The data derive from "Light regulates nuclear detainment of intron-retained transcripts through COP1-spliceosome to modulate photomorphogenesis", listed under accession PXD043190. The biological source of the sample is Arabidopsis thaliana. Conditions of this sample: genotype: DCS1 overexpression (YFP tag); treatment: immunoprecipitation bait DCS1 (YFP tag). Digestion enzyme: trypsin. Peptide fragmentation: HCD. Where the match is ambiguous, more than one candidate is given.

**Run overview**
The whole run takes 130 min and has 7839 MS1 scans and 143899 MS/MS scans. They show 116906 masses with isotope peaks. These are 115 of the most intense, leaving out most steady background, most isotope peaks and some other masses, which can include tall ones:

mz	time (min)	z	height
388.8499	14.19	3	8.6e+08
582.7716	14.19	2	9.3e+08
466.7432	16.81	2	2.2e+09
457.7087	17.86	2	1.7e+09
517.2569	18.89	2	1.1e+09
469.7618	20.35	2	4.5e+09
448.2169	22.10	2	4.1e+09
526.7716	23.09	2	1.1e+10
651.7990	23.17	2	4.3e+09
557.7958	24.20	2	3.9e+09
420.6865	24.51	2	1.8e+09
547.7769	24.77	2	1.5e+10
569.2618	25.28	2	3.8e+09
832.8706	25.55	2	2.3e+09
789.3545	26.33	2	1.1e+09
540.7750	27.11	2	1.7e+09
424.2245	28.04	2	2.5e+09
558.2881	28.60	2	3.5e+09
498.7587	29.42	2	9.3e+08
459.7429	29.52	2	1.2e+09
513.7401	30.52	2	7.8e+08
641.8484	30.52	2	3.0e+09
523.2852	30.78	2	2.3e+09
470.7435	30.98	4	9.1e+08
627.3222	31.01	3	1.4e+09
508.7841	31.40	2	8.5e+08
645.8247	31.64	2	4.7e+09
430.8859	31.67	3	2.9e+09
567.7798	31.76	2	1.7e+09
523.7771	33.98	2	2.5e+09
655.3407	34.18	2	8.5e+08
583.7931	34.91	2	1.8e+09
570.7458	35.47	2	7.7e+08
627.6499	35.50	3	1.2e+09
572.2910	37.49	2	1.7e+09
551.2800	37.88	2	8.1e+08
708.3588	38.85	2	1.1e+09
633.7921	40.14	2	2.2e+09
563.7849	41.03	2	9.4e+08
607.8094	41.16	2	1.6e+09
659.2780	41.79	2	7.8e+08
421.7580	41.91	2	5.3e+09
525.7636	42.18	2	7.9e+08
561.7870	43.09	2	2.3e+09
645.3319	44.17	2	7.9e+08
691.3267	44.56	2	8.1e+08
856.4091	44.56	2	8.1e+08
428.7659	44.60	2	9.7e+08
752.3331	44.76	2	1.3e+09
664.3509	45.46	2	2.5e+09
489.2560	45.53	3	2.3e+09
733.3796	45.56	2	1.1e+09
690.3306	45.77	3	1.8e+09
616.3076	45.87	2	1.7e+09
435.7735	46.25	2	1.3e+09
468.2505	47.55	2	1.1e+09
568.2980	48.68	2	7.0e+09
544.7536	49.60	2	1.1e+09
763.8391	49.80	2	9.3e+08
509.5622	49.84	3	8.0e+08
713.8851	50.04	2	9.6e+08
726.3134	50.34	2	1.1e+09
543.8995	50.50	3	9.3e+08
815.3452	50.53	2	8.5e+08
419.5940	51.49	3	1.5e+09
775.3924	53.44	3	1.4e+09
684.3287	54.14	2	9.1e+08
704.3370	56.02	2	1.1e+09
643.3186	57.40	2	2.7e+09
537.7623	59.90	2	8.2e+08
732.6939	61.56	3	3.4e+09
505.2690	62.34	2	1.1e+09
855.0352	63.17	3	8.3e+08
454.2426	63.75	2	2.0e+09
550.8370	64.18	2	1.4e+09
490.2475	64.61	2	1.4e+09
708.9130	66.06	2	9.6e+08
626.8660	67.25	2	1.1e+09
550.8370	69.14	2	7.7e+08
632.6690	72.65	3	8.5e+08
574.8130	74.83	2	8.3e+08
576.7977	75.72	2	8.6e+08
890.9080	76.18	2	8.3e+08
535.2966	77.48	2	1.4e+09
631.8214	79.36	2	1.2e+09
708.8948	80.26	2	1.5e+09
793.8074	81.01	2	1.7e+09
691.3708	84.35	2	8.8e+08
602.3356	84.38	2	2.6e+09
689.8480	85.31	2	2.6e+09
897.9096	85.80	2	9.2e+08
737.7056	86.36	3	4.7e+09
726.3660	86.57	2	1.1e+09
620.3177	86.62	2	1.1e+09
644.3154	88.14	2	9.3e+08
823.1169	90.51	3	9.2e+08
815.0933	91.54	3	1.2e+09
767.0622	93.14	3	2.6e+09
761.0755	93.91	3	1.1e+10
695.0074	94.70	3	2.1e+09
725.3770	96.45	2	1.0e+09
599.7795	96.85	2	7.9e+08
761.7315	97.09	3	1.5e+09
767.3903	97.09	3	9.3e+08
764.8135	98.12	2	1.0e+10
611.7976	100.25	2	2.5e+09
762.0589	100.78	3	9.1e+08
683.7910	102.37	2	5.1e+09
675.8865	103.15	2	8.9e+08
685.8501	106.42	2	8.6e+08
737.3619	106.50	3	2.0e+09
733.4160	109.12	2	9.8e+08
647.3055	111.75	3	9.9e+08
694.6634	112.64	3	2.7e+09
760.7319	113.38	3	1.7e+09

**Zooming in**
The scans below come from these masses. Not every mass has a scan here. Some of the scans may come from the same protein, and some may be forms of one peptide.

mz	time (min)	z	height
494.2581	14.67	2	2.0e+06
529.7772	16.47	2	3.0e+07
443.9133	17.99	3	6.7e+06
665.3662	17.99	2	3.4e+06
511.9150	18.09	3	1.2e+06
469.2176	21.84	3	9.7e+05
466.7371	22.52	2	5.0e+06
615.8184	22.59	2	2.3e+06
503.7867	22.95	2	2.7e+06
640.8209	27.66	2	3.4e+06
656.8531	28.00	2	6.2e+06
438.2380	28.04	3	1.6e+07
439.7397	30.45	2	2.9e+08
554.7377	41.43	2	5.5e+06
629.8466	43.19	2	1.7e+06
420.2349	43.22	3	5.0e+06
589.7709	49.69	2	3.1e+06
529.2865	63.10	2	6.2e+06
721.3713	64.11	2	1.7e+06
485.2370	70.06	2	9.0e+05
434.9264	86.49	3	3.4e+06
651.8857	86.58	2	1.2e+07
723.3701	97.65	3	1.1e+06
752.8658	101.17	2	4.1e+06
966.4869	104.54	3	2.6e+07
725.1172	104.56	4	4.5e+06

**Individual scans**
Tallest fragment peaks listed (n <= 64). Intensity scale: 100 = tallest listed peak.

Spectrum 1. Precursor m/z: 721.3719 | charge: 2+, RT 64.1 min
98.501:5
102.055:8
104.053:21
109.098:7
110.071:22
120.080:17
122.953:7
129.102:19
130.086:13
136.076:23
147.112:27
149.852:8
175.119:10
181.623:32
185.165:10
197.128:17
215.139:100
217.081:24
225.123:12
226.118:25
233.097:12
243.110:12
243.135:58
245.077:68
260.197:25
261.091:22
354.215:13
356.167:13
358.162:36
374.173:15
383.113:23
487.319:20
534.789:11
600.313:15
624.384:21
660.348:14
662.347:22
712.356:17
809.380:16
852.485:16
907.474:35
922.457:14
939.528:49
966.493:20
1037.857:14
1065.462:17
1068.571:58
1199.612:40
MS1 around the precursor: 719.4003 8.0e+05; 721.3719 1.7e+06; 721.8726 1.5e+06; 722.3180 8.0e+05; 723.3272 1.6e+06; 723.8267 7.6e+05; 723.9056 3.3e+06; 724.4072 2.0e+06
Possible identities:
1. ELMESDLHQVIK (prob. 99%)
Source protein: Mitogen-activated protein kinase 15 (MPK15, Q9C9U4) (or a close relative)
Labelled peaks:
* 102.055 = a1
* 104.053 = Imm-M
* 110.071 = Imm-H
* 129.102 = y1-H2O
* 130.086 = y1-NH3
* 147.112 = y1
* 215.139 = a2
* 217.081 = int. ES
* 225.123 = b2-H2O
* 233.097 = int. ME-CO
* 243.135 = b2
* 260.197 = y2
* 261.091 = int. ME
* 356.167 = b3-H2O
* 374.173 = b3
* 534.789 = y9 2+
* 600.313 = y10 2+
* 624.384 = y5
* 939.528 = y8
* 1065.462 = b9-H2O
* 1068.571 = y9
* 1199.612 = y10

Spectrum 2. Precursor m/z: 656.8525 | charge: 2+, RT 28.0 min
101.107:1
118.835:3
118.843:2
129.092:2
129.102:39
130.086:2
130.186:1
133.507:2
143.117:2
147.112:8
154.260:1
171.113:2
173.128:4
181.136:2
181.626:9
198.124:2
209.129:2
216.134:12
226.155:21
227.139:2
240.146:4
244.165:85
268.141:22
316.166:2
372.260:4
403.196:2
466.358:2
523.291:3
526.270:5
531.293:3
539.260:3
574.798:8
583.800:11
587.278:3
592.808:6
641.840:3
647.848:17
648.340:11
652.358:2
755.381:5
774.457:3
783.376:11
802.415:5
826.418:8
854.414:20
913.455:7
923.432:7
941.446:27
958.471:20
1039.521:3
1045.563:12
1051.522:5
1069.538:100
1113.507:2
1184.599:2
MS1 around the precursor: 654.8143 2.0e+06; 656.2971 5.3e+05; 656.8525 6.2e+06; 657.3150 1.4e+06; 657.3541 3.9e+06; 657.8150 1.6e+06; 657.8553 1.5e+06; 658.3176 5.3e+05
Possible identities:
1. (pyro)-QRPSSPFASKPK (prob. 99%)
Source protein: Protein PLASTID TRANSCRIPTIONALLY ACTIVE 16, chloroplastic (PTAC16, Q9STF2)
Labelled peaks:
* 101.107 = Imm-K
* 129.102 = y1-H2O
* 130.086 = y1-NH3
* 147.112 = y1
* 198.124 = int. SK-H2O
* 216.134 = int. SK
* 226.155 = y2-H2O
* 227.139 = y2-NH3
* 240.146 = a2
* 244.165 = y2
* 268.141 = b2
* 316.166 = int. PFA
* 372.260 = y3
* 403.196 = int. SPFA
* 523.291 = y10 2+
* 526.270 = b10-H2O 2+
* 531.293 = int. PFASK
* 539.260 = b5
* 574.798 = b11-H2O 2+
* 583.800 = b11 2+
* 587.278 = int. PSSPFA
* 647.848 = precursor-H2O 2+
* 648.340 = precursor-NH3 2+
* 755.381 = a7
* 774.457 = y7
* 783.376 = b7
* 826.418 = a8
* 854.414 = b8
* 913.455 = a9
* 923.432 = b9-H2O
* 941.446 = b9
* 1045.563 = y10
* 1051.522 = b10-H2O
* 1069.538 = b10

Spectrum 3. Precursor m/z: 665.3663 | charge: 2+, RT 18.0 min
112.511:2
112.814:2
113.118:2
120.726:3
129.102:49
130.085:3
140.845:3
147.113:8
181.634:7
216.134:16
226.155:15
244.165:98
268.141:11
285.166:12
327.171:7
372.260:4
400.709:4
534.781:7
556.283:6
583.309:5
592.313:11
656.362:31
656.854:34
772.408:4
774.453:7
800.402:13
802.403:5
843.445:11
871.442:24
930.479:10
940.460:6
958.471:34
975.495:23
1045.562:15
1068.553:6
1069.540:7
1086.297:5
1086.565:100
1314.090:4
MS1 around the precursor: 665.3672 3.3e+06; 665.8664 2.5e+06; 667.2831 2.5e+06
Relative to scan 2, the neutral mass is about 17.03 Da heavier. Shared peaks include that scan's y1, y2, y3, y7 and y10. Shifted by that mass: that scan's b2 to 285.166, b5 to 556.283, b7 to 800.402, b8 to 871.442, b9 to 958.471.
Possible identities:
1. QRPSSPFASKPK (prob. 99%)
Source protein: Protein PLASTID TRANSCRIPTIONALLY ACTIVE 16, chloroplastic (PTAC16, Q9STF2)
Labelled peaks:
* 129.102 = y1-H2O
* 130.085 = y1-NH3
* 147.113 = y1
* 216.134 = int. SK
* 226.155 = y2-H2O
* 244.165 = y2
* 268.141 = b2-NH3
* 285.166 = b2
* 327.171 = b6 2+
* 372.260 = y3
* 400.709 = b7 2+
* 534.781 = b10-H2O 2+
* 556.283 = b5
* 583.309 = b11-H2O 2+
* 592.313 = b11 2+
* 656.362 = precursor-H2O 2+
* 656.854 = precursor-NH3 2+
* 772.408 = a7
* 774.453 = y7
* 800.402 = b7
* 843.445 = a8
* 871.442 = b8
* 930.479 = a9
* 940.460 = b9-H2O
* 958.471 = b9
* 1045.562 = y10
* 1068.553 = b10-H2O
* 1069.540 = b10-NH3
* 1086.565 = b10

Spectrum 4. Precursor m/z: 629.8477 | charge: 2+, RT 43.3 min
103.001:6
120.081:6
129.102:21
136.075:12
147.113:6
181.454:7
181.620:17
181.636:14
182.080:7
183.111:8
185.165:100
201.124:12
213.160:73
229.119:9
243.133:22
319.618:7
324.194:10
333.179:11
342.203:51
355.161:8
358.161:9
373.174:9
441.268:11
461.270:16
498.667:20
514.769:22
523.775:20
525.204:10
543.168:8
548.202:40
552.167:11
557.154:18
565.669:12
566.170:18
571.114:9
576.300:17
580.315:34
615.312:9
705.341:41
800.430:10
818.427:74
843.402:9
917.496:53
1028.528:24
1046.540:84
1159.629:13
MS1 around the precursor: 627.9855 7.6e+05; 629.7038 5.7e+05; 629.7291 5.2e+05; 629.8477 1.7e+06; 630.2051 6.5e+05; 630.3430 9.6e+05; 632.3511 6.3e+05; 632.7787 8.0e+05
Possible identities:
1. VLEVLEDKEGK (prob. 99%)
Source protein: Protein STRICTOSIDINE SYNTHASE-LIKE 10 (SSL10, Q4V3D9)
Labelled peaks:
* 129.102 = y1-H2O
* 147.113 = y1
* 185.165 = a2
* 201.124 = int. EV-CO
* 213.160 = b2
* 229.119 = int. EV
* 243.133 = int. LE
* 324.194 = b3-H2O
* 333.179 = y3
* 342.203 = b3
* 355.161 = int. EDK-H2O
* 358.161 = int. LED
* 373.174 = int. EDK
* 441.268 = b4
* 461.270 = y4
* 514.769 = y9-H2O 2+
* 523.775 = y9 2+
* 576.300 = y5
* 580.315 = y10 2+
* 705.341 = y6
* 818.427 = y7
* 917.496 = y8
* 1028.528 = y9-H2O
* 1046.540 = y9
* 1159.629 = y10

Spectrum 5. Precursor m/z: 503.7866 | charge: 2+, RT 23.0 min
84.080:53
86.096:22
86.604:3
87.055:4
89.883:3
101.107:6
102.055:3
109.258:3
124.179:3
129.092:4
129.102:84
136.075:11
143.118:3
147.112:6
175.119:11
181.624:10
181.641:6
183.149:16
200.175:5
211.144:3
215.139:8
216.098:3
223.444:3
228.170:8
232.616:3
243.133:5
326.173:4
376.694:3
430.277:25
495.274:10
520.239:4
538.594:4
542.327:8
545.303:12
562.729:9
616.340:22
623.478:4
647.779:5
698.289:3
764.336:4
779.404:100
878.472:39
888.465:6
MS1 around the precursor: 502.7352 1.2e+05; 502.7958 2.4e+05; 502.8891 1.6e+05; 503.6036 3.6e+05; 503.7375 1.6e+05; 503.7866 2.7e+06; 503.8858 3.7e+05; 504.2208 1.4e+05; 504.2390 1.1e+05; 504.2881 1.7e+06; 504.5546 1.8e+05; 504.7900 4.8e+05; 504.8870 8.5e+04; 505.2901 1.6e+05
Possible identities:
1. KVYADAIAR (prob. 99%)
Source protein: Protein PLASTID TRANSCRIPTIONALLY ACTIVE 16, chloroplastic (PTAC16, Q9STF2)
Labelled peaks:
* 84.080 = Imm-K-NH3
* 86.096 = Imm-L/I
* 101.107 = a1
* 136.075 = Imm-Y
* 175.119 = y1
* 200.175 = a2
* 211.144 = b2-NH3
* 228.170 = b2
* 430.277 = y4
* 495.274 = precursor-NH3 2+
* 545.303 = y5
* 616.340 = y6
* 779.404 = y7
* 878.472 = y8

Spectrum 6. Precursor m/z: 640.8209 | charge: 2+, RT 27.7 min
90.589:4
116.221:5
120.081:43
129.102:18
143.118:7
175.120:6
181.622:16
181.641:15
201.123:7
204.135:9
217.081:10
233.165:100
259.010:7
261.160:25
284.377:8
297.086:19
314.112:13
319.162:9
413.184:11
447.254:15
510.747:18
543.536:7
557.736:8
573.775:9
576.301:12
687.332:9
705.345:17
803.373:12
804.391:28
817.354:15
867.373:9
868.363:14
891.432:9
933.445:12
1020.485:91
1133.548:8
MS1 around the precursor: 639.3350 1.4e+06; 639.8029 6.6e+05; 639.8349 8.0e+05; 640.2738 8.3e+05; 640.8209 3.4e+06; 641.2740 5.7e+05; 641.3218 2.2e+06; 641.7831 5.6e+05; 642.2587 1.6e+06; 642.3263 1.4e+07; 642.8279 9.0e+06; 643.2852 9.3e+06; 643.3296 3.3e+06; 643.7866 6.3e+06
Possible identities:
1. FISEVEEKDGK (prob. 99%)
Source protein: Protein STRICTOSIDINE SYNTHASE-LIKE 10 (SSL10, Q4V3D9)
Labelled peaks:
* 120.081 = Imm-F
* 129.102 = y1-H2O
* 201.123 = int. IS
* 204.135 = y2
* 217.081 = int. SE
* 233.165 = a2
* 261.160 = b2
* 319.162 = y3
* 447.254 = y4
* 510.747 = y9 2+
* 576.301 = b5
* 687.332 = b6-H2O
* 705.345 = b6
* 933.445 = y8
* 1020.485 = y9

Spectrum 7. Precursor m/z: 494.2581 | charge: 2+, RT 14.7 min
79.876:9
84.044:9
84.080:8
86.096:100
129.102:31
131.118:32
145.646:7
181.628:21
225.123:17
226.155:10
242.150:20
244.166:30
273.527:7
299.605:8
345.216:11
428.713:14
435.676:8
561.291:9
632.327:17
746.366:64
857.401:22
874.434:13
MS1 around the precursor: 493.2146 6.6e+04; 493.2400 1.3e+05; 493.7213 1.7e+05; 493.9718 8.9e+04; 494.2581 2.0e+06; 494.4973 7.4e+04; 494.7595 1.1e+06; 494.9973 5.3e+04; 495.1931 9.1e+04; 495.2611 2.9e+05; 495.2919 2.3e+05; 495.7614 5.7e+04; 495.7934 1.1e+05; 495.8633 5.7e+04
Possible identities:
1. IQNASETPK (prob. 99%)
Source protein: Protein PLASTID TRANSCRIPTIONALLY ACTIVE 16, chloroplastic (PTAC16, Q9STF2)
Labelled peaks:
* 84.044 = Imm-E-H2O
* 84.080 = Imm-K-NH3
* 86.096 = Imm-L/I
* 129.102 = y1-H2O
* 225.123 = b2-NH3
* 226.155 = y2-H2O
* 242.150 = b2
* 244.166 = y2
* 345.216 = y3
* 428.713 = y8-H2O 2+
* 561.291 = y5
* 632.327 = y6
* 746.366 = y7
* 857.401 = y8-NH3
* 874.434 = y8

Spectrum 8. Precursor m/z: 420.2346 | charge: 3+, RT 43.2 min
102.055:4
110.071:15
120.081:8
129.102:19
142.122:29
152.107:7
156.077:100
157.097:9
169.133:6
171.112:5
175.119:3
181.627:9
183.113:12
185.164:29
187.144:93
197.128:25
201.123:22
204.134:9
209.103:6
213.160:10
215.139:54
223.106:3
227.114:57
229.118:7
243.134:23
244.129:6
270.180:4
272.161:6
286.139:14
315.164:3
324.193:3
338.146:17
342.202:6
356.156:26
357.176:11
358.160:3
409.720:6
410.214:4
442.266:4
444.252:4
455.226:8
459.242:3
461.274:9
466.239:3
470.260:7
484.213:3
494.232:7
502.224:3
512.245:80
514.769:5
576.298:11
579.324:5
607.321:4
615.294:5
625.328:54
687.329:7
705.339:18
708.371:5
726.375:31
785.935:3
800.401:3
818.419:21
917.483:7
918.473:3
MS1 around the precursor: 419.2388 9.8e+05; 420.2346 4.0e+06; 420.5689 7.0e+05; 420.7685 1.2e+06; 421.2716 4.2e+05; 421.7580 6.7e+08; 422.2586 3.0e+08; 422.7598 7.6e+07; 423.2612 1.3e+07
Same neutral mass as scan 4, at another charge and at about the same time. Recurring here: scan 4's b2, b3, y4, y5, y6, y7 and y8.
Possible identities:
1. VLEVLEDKEGK (prob. 99%)
Source protein: Protein STRICTOSIDINE SYNTHASE-LIKE 10 (SSL10, Q4V3D9)
Labelled peaks:
* 102.055 = Imm-E
* 129.102 = y1-H2O
* 185.164 = a2
* 204.134 = y2
* 213.160 = b2
* 315.164 = y3-H2O
* 324.193 = b3-H2O
* 342.202 = b3
* 409.720 = y7 2+
* 444.252 = y4-NH3
* 459.242 = y8 2+
* 461.274 = y4
* 514.769 = y9-H2O 2+
* 576.298 = y5
* 687.329 = y6-H2O
* 705.339 = y6
* 800.401 = y7-H2O
* 818.419 = y7
* 917.483 = y8

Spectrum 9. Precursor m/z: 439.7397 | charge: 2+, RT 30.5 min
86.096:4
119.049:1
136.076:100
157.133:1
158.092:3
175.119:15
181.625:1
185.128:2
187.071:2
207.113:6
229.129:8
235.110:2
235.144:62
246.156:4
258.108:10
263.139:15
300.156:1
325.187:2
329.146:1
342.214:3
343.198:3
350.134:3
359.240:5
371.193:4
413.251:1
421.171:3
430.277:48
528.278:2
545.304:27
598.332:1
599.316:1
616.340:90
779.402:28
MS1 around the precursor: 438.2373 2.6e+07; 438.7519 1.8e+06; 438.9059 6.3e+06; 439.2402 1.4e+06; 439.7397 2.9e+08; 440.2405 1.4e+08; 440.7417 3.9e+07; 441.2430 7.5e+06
Compared with scan 5, the neutral mass is about 128.09 Da lighter. The peaks in common include scan 5's y1, y4, y5, y6 and y7.
Possible identities:
1. VYADAIAR (prob. 99%)
Source protein: Protein PLASTID TRANSCRIPTIONALLY ACTIVE 16, chloroplastic (PTAC16, Q9STF2)
Labelled peaks:
* 86.096 = Imm-L/I
* 136.076 = Imm-Y
* 157.133 = int. AI-CO
* 158.092 = y1-NH3
* 175.119 = y1
* 185.128 = int. AI
* 187.071 = int. AD
* 207.113 = int. YA-CO
* 229.129 = y2-NH3
* 235.110 = int. YA
* 235.144 = a2
* 246.156 = y2
* 258.108 = int. ADA
* 263.139 = b2
* 300.156 = int. DAI
* 342.214 = y3-NH3
* 350.134 = int. YAD
* 359.240 = y3
* 371.193 = int. ADAI
* 413.251 = y4-NH3
* 421.171 = int. YADA
* 430.277 = y4
* 528.278 = y5-NH3
* 545.304 = y5
* 598.332 = y6-H2O
* 599.316 = y6-NH3
* 616.340 = y6
* 779.402 = y7

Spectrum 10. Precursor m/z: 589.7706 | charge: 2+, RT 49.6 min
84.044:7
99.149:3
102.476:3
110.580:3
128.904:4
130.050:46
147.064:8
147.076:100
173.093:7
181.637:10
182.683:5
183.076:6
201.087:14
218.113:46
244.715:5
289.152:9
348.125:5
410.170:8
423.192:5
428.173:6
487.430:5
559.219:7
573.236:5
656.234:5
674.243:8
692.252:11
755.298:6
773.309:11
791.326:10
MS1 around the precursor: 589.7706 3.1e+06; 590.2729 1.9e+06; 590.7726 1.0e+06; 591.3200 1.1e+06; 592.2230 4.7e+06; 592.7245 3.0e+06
Possible identities:
1. EAGSTMDVVAAQ (prob. 99%)
Source protein: Triosephosphate isomerase, cytosolic (CTIMC, P48491)
Labelled peaks:
* 84.044 = Imm-E-H2O
* 130.050 = y1-NH3
* 147.076 = y1
* 173.093 = a2
* 183.076 = b2-H2O
* 201.087 = b2
* 218.113 = y2
* 289.152 = y3
* 428.173 = b5-H2O
* 559.219 = b6-H2O
* 674.243 = b7-H2O
* 692.252 = b7
* 773.309 = b8-H2O
* 791.326 = b8

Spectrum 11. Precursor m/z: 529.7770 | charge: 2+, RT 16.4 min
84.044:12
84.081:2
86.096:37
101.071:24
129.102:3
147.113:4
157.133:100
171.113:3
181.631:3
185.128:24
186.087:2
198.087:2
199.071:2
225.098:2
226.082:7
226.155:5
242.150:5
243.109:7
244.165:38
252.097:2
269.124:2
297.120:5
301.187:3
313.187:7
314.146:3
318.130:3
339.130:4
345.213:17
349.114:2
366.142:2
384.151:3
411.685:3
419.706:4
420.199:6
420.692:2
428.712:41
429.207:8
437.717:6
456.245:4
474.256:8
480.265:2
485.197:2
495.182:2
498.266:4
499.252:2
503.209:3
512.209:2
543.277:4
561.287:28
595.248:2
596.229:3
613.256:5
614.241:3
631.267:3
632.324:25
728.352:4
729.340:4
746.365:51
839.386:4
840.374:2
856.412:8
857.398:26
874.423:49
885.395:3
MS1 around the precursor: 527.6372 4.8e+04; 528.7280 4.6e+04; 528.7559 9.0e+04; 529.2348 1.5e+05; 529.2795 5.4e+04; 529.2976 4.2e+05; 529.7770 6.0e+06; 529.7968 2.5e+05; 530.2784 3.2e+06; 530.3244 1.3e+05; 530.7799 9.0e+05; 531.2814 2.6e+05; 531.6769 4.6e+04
Against scan 7, this peptide measures about 71.04 Da heavier. Recurring here: that scan's y2, y3, y5, y6, y7 and y8. Shifted by that mass: that scan's b2 to 313.187 (b3 here).
Possible identities:
1. AIQNASETPK (prob. 99%)
Source protein: Protein PLASTID TRANSCRIPTIONALLY ACTIVE 16, chloroplastic (PTAC16, Q9STF2)
Labelled peaks:
* 84.044 = Imm-E-H2O
* 84.081 = Imm-K-NH3
* 86.096 = Imm-L/I
* 101.071 = Imm-Q
* 129.102 = y1-H2O
* 147.113 = y1
* 157.133 = a2
* 185.128 = b2
* 186.087 = int. NA
* 226.155 = y2-H2O
* 242.150 = int. IQ
* 243.109 = int. QN
* 244.165 = y2
* 313.187 = b3
* 314.146 = int. QNA
* 318.130 = int. SET
* 345.213 = y3
* 428.712 = y8-H2O 2+
* 429.207 = y8-NH3 2+
* 437.717 = y8 2+
* 456.245 = y4-H2O
* 474.256 = y4
* 498.266 = b5
* 543.277 = y5-H2O
* 561.287 = y5
* 632.324 = y6
* 728.352 = y7-H2O
* 729.340 = y7-NH3
* 746.365 = y7
* 856.412 = y8-H2O
* 857.398 = y8-NH3
* 874.423 = y8

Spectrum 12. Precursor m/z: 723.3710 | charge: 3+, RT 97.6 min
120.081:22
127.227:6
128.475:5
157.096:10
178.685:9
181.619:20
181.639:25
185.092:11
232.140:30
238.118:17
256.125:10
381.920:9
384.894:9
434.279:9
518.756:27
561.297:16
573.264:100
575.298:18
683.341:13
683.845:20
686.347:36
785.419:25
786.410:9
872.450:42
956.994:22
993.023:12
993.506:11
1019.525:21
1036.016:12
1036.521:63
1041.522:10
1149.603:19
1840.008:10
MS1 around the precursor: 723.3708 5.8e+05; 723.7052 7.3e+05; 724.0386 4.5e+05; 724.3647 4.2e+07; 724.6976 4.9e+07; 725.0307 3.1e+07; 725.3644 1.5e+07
Possible identities:
1. PSAPSRPVDELFSVIPEDGR (prob. 99%)
Source protein: Protein PLASTID TRANSCRIPTIONALLY ACTIVE 16, chloroplastic (PTAC16, Q9STF2)
Labelled peaks:
* 120.081 = Imm-F
* 157.096 = a2
* 185.092 = b2
* 232.140 = y2
* 238.118 = b3-H2O
* 256.125 = b3
* 518.756 = b10 2+
* 573.264 = y5
* 575.298 = b11 2+
* 683.341 = b13-H2O 2+
* 683.845 = b13-NH3 2+
* 686.347 = y6
* 785.419 = y7
* 872.450 = y8
* 956.994 = y17 2+
* 1019.525 = y9
* 1036.016 = y19 2+
* 1036.521 = b10
* 1149.603 = b11

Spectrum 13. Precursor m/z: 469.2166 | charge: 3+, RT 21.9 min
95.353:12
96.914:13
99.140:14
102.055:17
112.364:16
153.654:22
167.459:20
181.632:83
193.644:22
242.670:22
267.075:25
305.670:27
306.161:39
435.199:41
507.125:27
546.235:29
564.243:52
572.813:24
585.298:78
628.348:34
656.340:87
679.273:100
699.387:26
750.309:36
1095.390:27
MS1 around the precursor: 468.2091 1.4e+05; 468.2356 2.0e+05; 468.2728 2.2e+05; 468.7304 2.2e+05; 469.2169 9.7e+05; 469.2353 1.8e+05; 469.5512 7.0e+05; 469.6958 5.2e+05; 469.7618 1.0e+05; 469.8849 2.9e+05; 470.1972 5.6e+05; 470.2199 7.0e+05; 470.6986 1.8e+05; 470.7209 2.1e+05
Possible identities:
1. LREGEAADEEMR (prob. 50%)
2. IREGEAADEEMR (prob. 50%)
Source protein: Probable eukaryotic translation initiation factor 5-1 (At1g36730, Q9C8F1)
Labelled peaks (best match):
* 102.055 = Imm-E
* 306.161 = y2
* 435.199 = y3
* 546.235 = y4-H2O
* 564.243 = y4
* 585.298 = b5
* 656.340 = b6
* 679.273 = y5
* 750.309 = y6

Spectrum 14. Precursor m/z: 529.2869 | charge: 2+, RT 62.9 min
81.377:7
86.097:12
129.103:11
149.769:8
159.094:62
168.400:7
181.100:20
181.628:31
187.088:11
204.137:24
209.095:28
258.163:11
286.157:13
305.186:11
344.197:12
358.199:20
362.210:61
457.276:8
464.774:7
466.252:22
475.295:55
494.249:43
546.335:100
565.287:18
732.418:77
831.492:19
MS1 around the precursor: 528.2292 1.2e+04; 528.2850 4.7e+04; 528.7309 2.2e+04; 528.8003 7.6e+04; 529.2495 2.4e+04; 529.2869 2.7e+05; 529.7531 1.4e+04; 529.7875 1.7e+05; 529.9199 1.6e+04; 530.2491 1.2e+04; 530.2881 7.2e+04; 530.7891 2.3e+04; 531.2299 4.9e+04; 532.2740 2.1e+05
Possible identities:
1. EPVWAIGTGK (prob. 99%)
Source protein: Triosephosphate isomerase, cytosolic (CTIMC, P48491) (or a close relative)
Labelled peaks:
* 86.097 = Imm-L/I
* 129.103 = y1-H2O
* 159.094 = Imm-W
* 204.137 = y2
* 209.095 = b2-H2O
* 305.186 = y3
* 344.197 = y4-H2O
* 358.199 = y7-NH3 2+
* 362.210 = y4
* 464.774 = y9 2+
* 475.295 = y5
* 494.249 = b4-H2O
* 546.335 = y6
* 565.287 = b5-H2O
* 732.418 = y7
* 831.492 = y8

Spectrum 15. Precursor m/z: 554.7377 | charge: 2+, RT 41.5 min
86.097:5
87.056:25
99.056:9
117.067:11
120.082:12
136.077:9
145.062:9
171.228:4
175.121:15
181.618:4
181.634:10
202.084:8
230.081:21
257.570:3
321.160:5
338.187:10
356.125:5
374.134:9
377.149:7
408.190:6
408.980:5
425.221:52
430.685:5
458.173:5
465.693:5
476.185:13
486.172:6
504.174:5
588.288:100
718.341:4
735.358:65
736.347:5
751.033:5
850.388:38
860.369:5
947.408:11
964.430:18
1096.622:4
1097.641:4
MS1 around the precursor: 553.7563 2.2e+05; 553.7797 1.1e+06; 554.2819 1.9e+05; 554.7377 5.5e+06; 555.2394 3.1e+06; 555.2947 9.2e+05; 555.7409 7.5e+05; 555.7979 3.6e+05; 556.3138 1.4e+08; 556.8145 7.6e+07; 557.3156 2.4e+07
Possible identities:
1. GSNDFYSYR (prob. 99%)
Source protein: Phosphomevalonate kinase, peroxisomal (PMK, Q9C6T1)
Labelled peaks:
* 87.056 = Imm-N
* 117.067 = a2
* 120.082 = Imm-F
* 136.077 = Imm-Y
* 145.062 = b2
* 175.121 = y1
* 202.084 = int. SN
* 230.081 = int. ND
* 321.160 = y2-NH3
* 338.187 = y2
* 356.125 = b4-H2O
* 374.134 = b4
* 377.149 = int. NDF
* 408.190 = y3-NH3
* 425.221 = y3
* 504.174 = b5-NH3
* 588.288 = y4
* 718.341 = y5-NH3
* 735.358 = y5
* 850.388 = y6
* 947.408 = y7-NH3
* 964.430 = y7

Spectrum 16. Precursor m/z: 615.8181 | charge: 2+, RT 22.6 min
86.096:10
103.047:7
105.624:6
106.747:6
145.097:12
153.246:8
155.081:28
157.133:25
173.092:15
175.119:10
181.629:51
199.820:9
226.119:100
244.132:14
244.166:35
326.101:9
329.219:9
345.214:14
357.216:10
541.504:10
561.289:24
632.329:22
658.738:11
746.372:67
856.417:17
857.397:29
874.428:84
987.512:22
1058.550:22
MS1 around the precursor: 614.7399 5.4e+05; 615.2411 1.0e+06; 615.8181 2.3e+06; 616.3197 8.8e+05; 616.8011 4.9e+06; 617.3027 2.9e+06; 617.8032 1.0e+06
Relative to scan 11, the neutral mass is about 172.08 Da heavier. Recurring here: scan 11's y2, y3, y5, y6, y7 and y8. Shifted by that mass: scan 11's b2 to 357.216 (b4 here).
Possible identities:
1. ATAIQNASETPK (prob. 99%)
Source protein: Protein PLASTID TRANSCRIPTIONALLY ACTIVE 16, chloroplastic (PTAC16, Q9STF2)
Labelled peaks:
* 86.096 = Imm-L/I
* 145.097 = a2
* 155.081 = b2-H2O
* 173.092 = b2
* 226.119 = b3-H2O
* 244.132 = b3
* 244.166 = y2
* 329.219 = a4
* 345.214 = y3
* 357.216 = b4
* 561.289 = y5
* 632.329 = y6
* 746.372 = y7
* 856.417 = y8-H2O
* 857.397 = y8-NH3
* 874.428 = y8
* 987.512 = y9
* 1058.550 = y10

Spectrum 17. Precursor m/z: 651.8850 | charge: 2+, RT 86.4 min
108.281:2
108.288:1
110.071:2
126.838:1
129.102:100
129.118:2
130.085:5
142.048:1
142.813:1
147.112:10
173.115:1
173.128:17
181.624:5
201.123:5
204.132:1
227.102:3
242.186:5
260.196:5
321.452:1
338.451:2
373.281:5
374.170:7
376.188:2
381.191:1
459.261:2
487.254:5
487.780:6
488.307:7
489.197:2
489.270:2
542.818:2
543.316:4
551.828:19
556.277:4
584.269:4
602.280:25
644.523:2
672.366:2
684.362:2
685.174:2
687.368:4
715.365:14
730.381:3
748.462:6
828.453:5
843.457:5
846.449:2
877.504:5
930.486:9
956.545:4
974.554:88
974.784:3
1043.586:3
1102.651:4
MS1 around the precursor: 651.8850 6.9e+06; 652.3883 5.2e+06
Possible identities:
1. SLKPEFIDIIK (prob. 99%)
Source protein: Triosephosphate isomerase, cytosolic (CTIMC, P48491)
Labelled peaks:
* 129.102 = y1-H2O
* 130.085 = y1-NH3
* 147.112 = y1
* 173.128 = a2
* 201.123 = b2
* 227.102 = int. PE
* 242.186 = y2-H2O
* 260.196 = y2
* 373.281 = y3
* 374.170 = int. PEF
* 376.188 = int. FID
* 487.254 = int. PEFI
* 487.780 = y8 2+
* 488.307 = y4
* 489.270 = int. FIDI
* 542.818 = y9-H2O 2+
* 543.316 = y9-NH3 2+
* 551.828 = y9 2+
* 602.280 = int. PEFID
* 684.362 = b6-H2O
* 715.365 = int. PEFIDI
* 748.462 = y6
* 877.504 = y7
* 930.486 = b8
* 956.545 = y8-H2O
* 974.554 = y8
* 1043.586 = b9
* 1102.651 = y9

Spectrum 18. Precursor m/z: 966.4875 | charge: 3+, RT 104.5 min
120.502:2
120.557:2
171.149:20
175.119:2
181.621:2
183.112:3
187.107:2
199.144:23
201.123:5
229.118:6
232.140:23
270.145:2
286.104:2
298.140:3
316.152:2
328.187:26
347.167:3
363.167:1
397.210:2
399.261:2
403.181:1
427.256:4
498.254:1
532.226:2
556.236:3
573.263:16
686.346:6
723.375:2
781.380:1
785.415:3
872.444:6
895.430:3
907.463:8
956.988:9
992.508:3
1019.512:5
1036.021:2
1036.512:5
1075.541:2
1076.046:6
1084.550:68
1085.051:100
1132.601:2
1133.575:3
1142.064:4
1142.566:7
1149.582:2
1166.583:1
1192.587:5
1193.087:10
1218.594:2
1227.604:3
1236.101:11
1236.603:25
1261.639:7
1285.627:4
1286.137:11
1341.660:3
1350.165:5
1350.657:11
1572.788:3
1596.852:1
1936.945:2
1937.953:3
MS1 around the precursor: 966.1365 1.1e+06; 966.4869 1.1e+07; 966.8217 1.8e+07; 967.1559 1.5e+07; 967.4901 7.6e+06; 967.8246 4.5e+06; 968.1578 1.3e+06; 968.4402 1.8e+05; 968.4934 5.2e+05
Compared with scan 12, the neutral mass is about 729.35 Da heavier. Shared peaks include scan 12's y2, y5, y6, y7, y8, y9, y17 2+ and y19 2+.
Possible identities:
1. VVEVSTDPSAPSRPVDELFSVIPEDGR (prob. 99%)
Source protein: Protein PLASTID TRANSCRIPTIONALLY ACTIVE 16, chloroplastic (PTAC16, Q9STF2)
Labelled peaks:
* 171.149 = a2
* 175.119 = y1
* 187.107 = int. VS
* 199.144 = b2
* 201.123 = int. VE-CO
* 229.118 = int. VE
* 232.140 = y2
* 298.140 = int. EVS-H2O
* 316.152 = int. EVS
* 328.187 = b3
* 347.167 = y3
* 399.261 = a4
* 403.181 = int. VSTD
* 427.256 = b4
* 556.236 = y5-NH3
* 573.263 = y5
* 686.346 = y6
* 785.415 = y7
* 872.444 = y8
* 956.988 = y17 2+
* 992.508 = y18 2+
* 1019.512 = y9
* 1036.021 = y19 2+
* 1075.541 = y20-H2O 2+
* 1076.046 = y20-NH3 2+
* 1084.550 = y20 2+
* 1085.051 = y20 2+ 13C
* 1132.601 = y10
* 1142.064 = y21 2+
* 1142.566 = y21 2+ 13C
* 1192.587 = y22 2+
* 1193.087 = y22 2+ 13C
* 1236.101 = y23 2+
* 1236.603 = y23 2+ 13C
* 1261.639 = y11
* 1285.627 = y24 2+
* 1350.165 = y25 2+
* 1350.657 = y25 2+ 13C
* 1572.788 = y14

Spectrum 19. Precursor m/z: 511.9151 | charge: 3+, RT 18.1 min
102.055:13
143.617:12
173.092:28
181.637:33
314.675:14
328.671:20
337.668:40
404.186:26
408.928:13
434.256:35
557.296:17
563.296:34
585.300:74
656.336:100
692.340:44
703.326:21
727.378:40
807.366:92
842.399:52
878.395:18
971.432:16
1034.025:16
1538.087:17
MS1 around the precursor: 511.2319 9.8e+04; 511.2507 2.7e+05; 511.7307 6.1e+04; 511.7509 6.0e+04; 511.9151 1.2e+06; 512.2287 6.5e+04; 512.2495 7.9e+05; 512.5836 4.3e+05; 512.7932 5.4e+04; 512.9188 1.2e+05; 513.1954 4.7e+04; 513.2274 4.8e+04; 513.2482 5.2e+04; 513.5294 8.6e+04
Possible identities:
1. LREGEAADEEMRK (prob. 50%)
2. IREGEAADEEMRK (prob. 50%)
Source protein: Probable eukaryotic translation initiation factor 5-1 (At1g36730, Q9C8F1)
Labelled peaks (best match):
* 102.055 = Imm-E
* 328.671 = b6 2+
* 337.668 = y5-H2O 2+
* 404.186 = y6 2+
* 434.256 = y3
* 563.296 = y4
* 585.300 = b5
* 656.336 = b6
* 692.340 = y5
* 727.378 = b7
* 807.366 = y6
* 842.399 = b8
* 878.395 = y7
* 971.432 = b9

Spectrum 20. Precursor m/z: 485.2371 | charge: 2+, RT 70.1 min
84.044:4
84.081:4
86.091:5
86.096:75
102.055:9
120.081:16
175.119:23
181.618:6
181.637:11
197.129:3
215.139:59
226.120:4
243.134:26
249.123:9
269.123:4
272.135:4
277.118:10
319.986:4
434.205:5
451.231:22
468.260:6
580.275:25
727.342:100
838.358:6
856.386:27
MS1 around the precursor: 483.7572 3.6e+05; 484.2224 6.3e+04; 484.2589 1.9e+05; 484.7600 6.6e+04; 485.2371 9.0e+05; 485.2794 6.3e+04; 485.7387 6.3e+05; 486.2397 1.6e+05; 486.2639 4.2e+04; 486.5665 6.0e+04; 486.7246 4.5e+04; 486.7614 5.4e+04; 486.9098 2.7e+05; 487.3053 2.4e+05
Possible identities:
1. LEFEFER (prob. 98%)
Source protein: Mitogen-activated protein kinase 15 (MPK15, Q9C9U4) (or a close relative)
Labelled peaks:
* 84.044 = Imm-E-H2O
* 86.096 = Imm-L/I
* 102.055 = Imm-E
* 120.081 = Imm-F
* 175.119 = y1
* 215.139 = a2
* 243.134 = b2
* 249.123 = int. EF-CO
* 277.118 = int. EF
* 434.205 = y3-NH3
* 451.231 = y3
* 580.275 = y4
* 727.342 = y5
* 856.386 = y6

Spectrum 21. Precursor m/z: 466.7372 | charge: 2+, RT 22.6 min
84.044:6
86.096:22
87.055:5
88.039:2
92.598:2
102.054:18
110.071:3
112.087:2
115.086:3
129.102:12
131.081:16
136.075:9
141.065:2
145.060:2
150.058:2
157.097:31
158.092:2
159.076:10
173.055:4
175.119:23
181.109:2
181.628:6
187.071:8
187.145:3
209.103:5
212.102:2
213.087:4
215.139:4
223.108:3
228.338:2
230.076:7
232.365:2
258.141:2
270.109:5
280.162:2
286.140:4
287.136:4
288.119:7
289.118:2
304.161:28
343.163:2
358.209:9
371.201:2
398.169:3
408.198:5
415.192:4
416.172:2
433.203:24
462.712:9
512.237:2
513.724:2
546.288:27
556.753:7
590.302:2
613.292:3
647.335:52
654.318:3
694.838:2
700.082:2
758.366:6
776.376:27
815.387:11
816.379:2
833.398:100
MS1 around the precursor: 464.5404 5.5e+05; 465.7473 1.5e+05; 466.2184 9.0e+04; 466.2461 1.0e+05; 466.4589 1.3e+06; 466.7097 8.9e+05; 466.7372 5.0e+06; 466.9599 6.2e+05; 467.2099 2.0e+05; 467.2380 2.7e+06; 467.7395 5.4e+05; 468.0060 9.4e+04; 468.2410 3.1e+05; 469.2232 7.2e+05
Possible identities:
1. VGETLEER (prob. 99%)
Source protein: Triosephosphate isomerase, cytosolic (CTIMC, P48491)
Labelled peaks:
* 84.044 = Imm-E-H2O
* 86.096 = Imm-L/I
* 102.054 = Imm-E
* 112.087 = Imm-R-NH3
* 129.102 = a2
* 157.097 = b2
* 158.092 = y1-NH3
* 159.076 = int. GE-CO
* 175.119 = y1
* 187.071 = int. GE
* 187.145 = int. TL-CO
* 215.139 = int. TL
* 270.109 = int. GET-H2O
* 286.140 = b3
* 287.136 = y2-NH3
* 288.119 = int. GET
* 304.161 = y2
* 408.198 = y7-H2O 2+
* 415.192 = y3-H2O
* 433.203 = y3
* 546.288 = y4
* 647.335 = y5
* 776.376 = y6
* 815.387 = y7-H2O
* 816.379 = y7-NH3
* 833.398 = y7

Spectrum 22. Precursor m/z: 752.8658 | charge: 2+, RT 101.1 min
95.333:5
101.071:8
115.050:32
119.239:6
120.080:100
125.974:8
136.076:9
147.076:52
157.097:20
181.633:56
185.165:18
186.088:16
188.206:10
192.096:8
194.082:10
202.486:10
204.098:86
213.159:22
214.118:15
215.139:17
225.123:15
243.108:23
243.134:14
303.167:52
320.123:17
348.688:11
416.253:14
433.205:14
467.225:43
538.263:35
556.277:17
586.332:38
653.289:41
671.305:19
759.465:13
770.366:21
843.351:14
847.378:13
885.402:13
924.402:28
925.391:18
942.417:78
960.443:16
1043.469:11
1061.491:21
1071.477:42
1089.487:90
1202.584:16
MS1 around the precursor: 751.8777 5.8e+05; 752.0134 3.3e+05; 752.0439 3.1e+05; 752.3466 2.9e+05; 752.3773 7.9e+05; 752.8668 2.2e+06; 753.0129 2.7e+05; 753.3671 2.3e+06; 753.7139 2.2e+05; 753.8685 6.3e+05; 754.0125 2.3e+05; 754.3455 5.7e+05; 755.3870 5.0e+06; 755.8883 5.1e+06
Possible identities:
1. ELGGQADVDGFLVGGA (prob. 99%)
Source protein: Triosephosphate isomerase, cytosolic (CTIMC, P48491)
Labelled peaks:
* 101.071 = Imm-Q
* 115.050 = int. GG
* 120.080 = Imm-F
* 147.076 = y2
* 157.097 = int. VG
* 185.165 = int. LV-CO
* 186.088 = y3-H2O
* 204.098 = y3
* 213.159 = int. LV
* 214.118 = int. VGG
* 215.139 = a2
* 225.123 = b2-H2O
* 243.108 = int. GGQ
* 243.134 = b2
* 303.167 = y4
* 320.123 = int. DGF
* 416.253 = y5
* 467.225 = b5-H2O
* 538.263 = b6-H2O
* 556.277 = b6
* 653.289 = b7-H2O
* 671.305 = b7
* 770.366 = b8
* 885.402 = b9
* 924.402 = b10-H2O
* 925.391 = b10-NH3
* 942.417 = b10
* 1061.491 = a11
* 1071.477 = b11-H2O
* 1089.487 = b11
* 1202.584 = b12

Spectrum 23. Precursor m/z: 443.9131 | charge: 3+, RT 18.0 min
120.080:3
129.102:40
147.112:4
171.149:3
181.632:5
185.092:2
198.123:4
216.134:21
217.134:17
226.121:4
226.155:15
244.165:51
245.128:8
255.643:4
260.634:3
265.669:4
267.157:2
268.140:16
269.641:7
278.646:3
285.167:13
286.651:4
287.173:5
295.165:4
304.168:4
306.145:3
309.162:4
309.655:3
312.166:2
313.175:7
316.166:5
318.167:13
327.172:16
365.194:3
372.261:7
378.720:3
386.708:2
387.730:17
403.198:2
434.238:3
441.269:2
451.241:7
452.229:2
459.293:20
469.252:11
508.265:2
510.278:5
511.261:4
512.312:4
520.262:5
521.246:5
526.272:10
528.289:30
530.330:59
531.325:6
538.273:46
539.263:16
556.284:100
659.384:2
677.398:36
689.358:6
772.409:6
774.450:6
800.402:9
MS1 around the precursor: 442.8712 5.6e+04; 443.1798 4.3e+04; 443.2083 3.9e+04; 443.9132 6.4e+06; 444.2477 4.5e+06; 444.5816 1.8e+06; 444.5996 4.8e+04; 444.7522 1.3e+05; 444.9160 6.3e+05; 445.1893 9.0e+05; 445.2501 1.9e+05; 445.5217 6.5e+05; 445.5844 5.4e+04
Same neutral mass as scan 3, in a different charge state and at about the same time. Recurring here: that scan's b2, b5, b6 2+, b7, y1, y2, y3 and y7.
Possible identities:
1. QRPSSPFASKPK (prob. 99%)
Source protein: Protein PLASTID TRANSCRIPTIONALLY ACTIVE 16, chloroplastic (PTAC16, Q9STF2)
Labelled peaks:
* 120.080 = Imm-F
* 129.102 = y1-H2O
* 147.112 = y1
* 185.092 = int. PS
* 198.123 = int. SK-H2O
* 216.134 = int. SK
* 217.134 = int. PF-CO
* 226.121 = b4-H2O 2+
* 226.155 = y2-H2O
* 244.165 = y2
* 245.128 = int. PF
* 265.669 = y5 2+
* 267.157 = b2-H2O
* 268.140 = b2-NH3
* 269.641 = b5-H2O 2+
* 278.646 = b5 2+
* 285.167 = b2
* 287.173 = int. ASK
* 306.145 = int. FAS
* 316.166 = int. PFA
* 318.167 = b6-H2O 2+
* 327.172 = b6 2+
* 365.194 = b3-NH3
* 372.261 = y3
* 378.720 = y7-H2O 2+
* 387.730 = y7 2+
* 403.198 = int. SPFA
* 434.238 = int. FASK
* 451.241 = b4-H2O
* 452.229 = b4-NH3
* 459.293 = y4
* 469.252 = b4
* 528.289 = a5
* 530.330 = y5
* 538.273 = b5-H2O
* 556.284 = b5
* 659.384 = y6-H2O
* 677.398 = y6
* 772.409 = a7
* 774.450 = y7
* 800.402 = b7

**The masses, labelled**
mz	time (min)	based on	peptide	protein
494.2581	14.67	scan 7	IQNASETPK	PTAC16
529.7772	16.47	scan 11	AIQNASETPK	PTAC16
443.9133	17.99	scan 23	QRPSSPFASKPK	PTAC16
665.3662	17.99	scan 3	QRPSSPFASKPK	PTAC16
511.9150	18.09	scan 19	LREGEAADEEMRK (I or L uncertain)	At1g36730
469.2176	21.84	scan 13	LREGEAADEEMR (I or L uncertain)	At1g36730
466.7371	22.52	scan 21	VGETLEER	CTIMC
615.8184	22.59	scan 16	ATAIQNASETPK	PTAC16
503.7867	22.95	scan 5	KVYADAIAR	PTAC16
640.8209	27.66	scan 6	FISEVEEKDGK	SSL10
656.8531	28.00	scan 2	(pyro)-QRPSSPFASKPK	PTAC16
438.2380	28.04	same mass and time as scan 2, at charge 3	(pyro)-QRPSSPFASKPK	PTAC16
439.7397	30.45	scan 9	VYADAIAR	PTAC16
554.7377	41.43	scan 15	GSNDFYSYR	PMK
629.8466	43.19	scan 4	VLEVLEDKEGK	SSL10
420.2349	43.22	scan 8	VLEVLEDKEGK	SSL10
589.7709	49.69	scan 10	EAGSTMDVVAAQ	CTIMC
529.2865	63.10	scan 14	EPVWAIGTGK	CTIMC (or a close relative)
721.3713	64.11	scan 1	ELMESDLHQVIK	MPK15 (or a close relative)
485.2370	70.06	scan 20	LEFEFER	MPK15 (or a close relative)
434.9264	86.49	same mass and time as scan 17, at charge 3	SLKPEFIDIIK	CTIMC
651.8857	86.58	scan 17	SLKPEFIDIIK	CTIMC
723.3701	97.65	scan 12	PSAPSRPVDELFSVIPEDGR	PTAC16
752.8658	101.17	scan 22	ELGGQADVDGFLVGGA	CTIMC
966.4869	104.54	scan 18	VVEVSTDPSAPSRPVDELFSVIPEDGR	PTAC16
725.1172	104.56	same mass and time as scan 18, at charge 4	VVEVSTDPSAPSRPVDELFSVIPEDGR	PTAC16

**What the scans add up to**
- Scans 1 and 20: 2 peptides of Mitogen-activated protein kinase 15 (MPK15, Q9C9U4). These scans cover residues 172-183 and 399-405 of its 576 residues. Each could also come from a close relative.
- Scans 2, 3, 5, 7, 9, 11, 12, 16, 18 and 23: 8 peptides of Protein PLASTID TRANSCRIPTIONALLY ACTIVE 16, chloroplastic (PTAC16, Q9STF2). These scans cover residues 319-345, 347-355, 435-446 and 470-481 of its 510 residues.
- Scans 4, 6 and 8: 2 peptides of Protein STRICTOSIDINE SYNTHASE-LIKE 10 (SSL10, Q4V3D9). These scans cover residues 334-344 and 348-358 of its 374 residues.
- Scans 10, 14, 17, 21 and 22: 5 peptides of Triosephosphate isomerase, cytosolic (CTIMC, P48491). These scans cover residues 128-147, 166-175 and 220-246 of its 254 residues. 1 of the peptides could also come from a close relative.
- Scans 13 and 19: 2 peptides of Probable eukaryotic translation initiation factor 5-1 (At1g36730, Q9C8F1). These scans cover residues 167-179 of its 439 residues.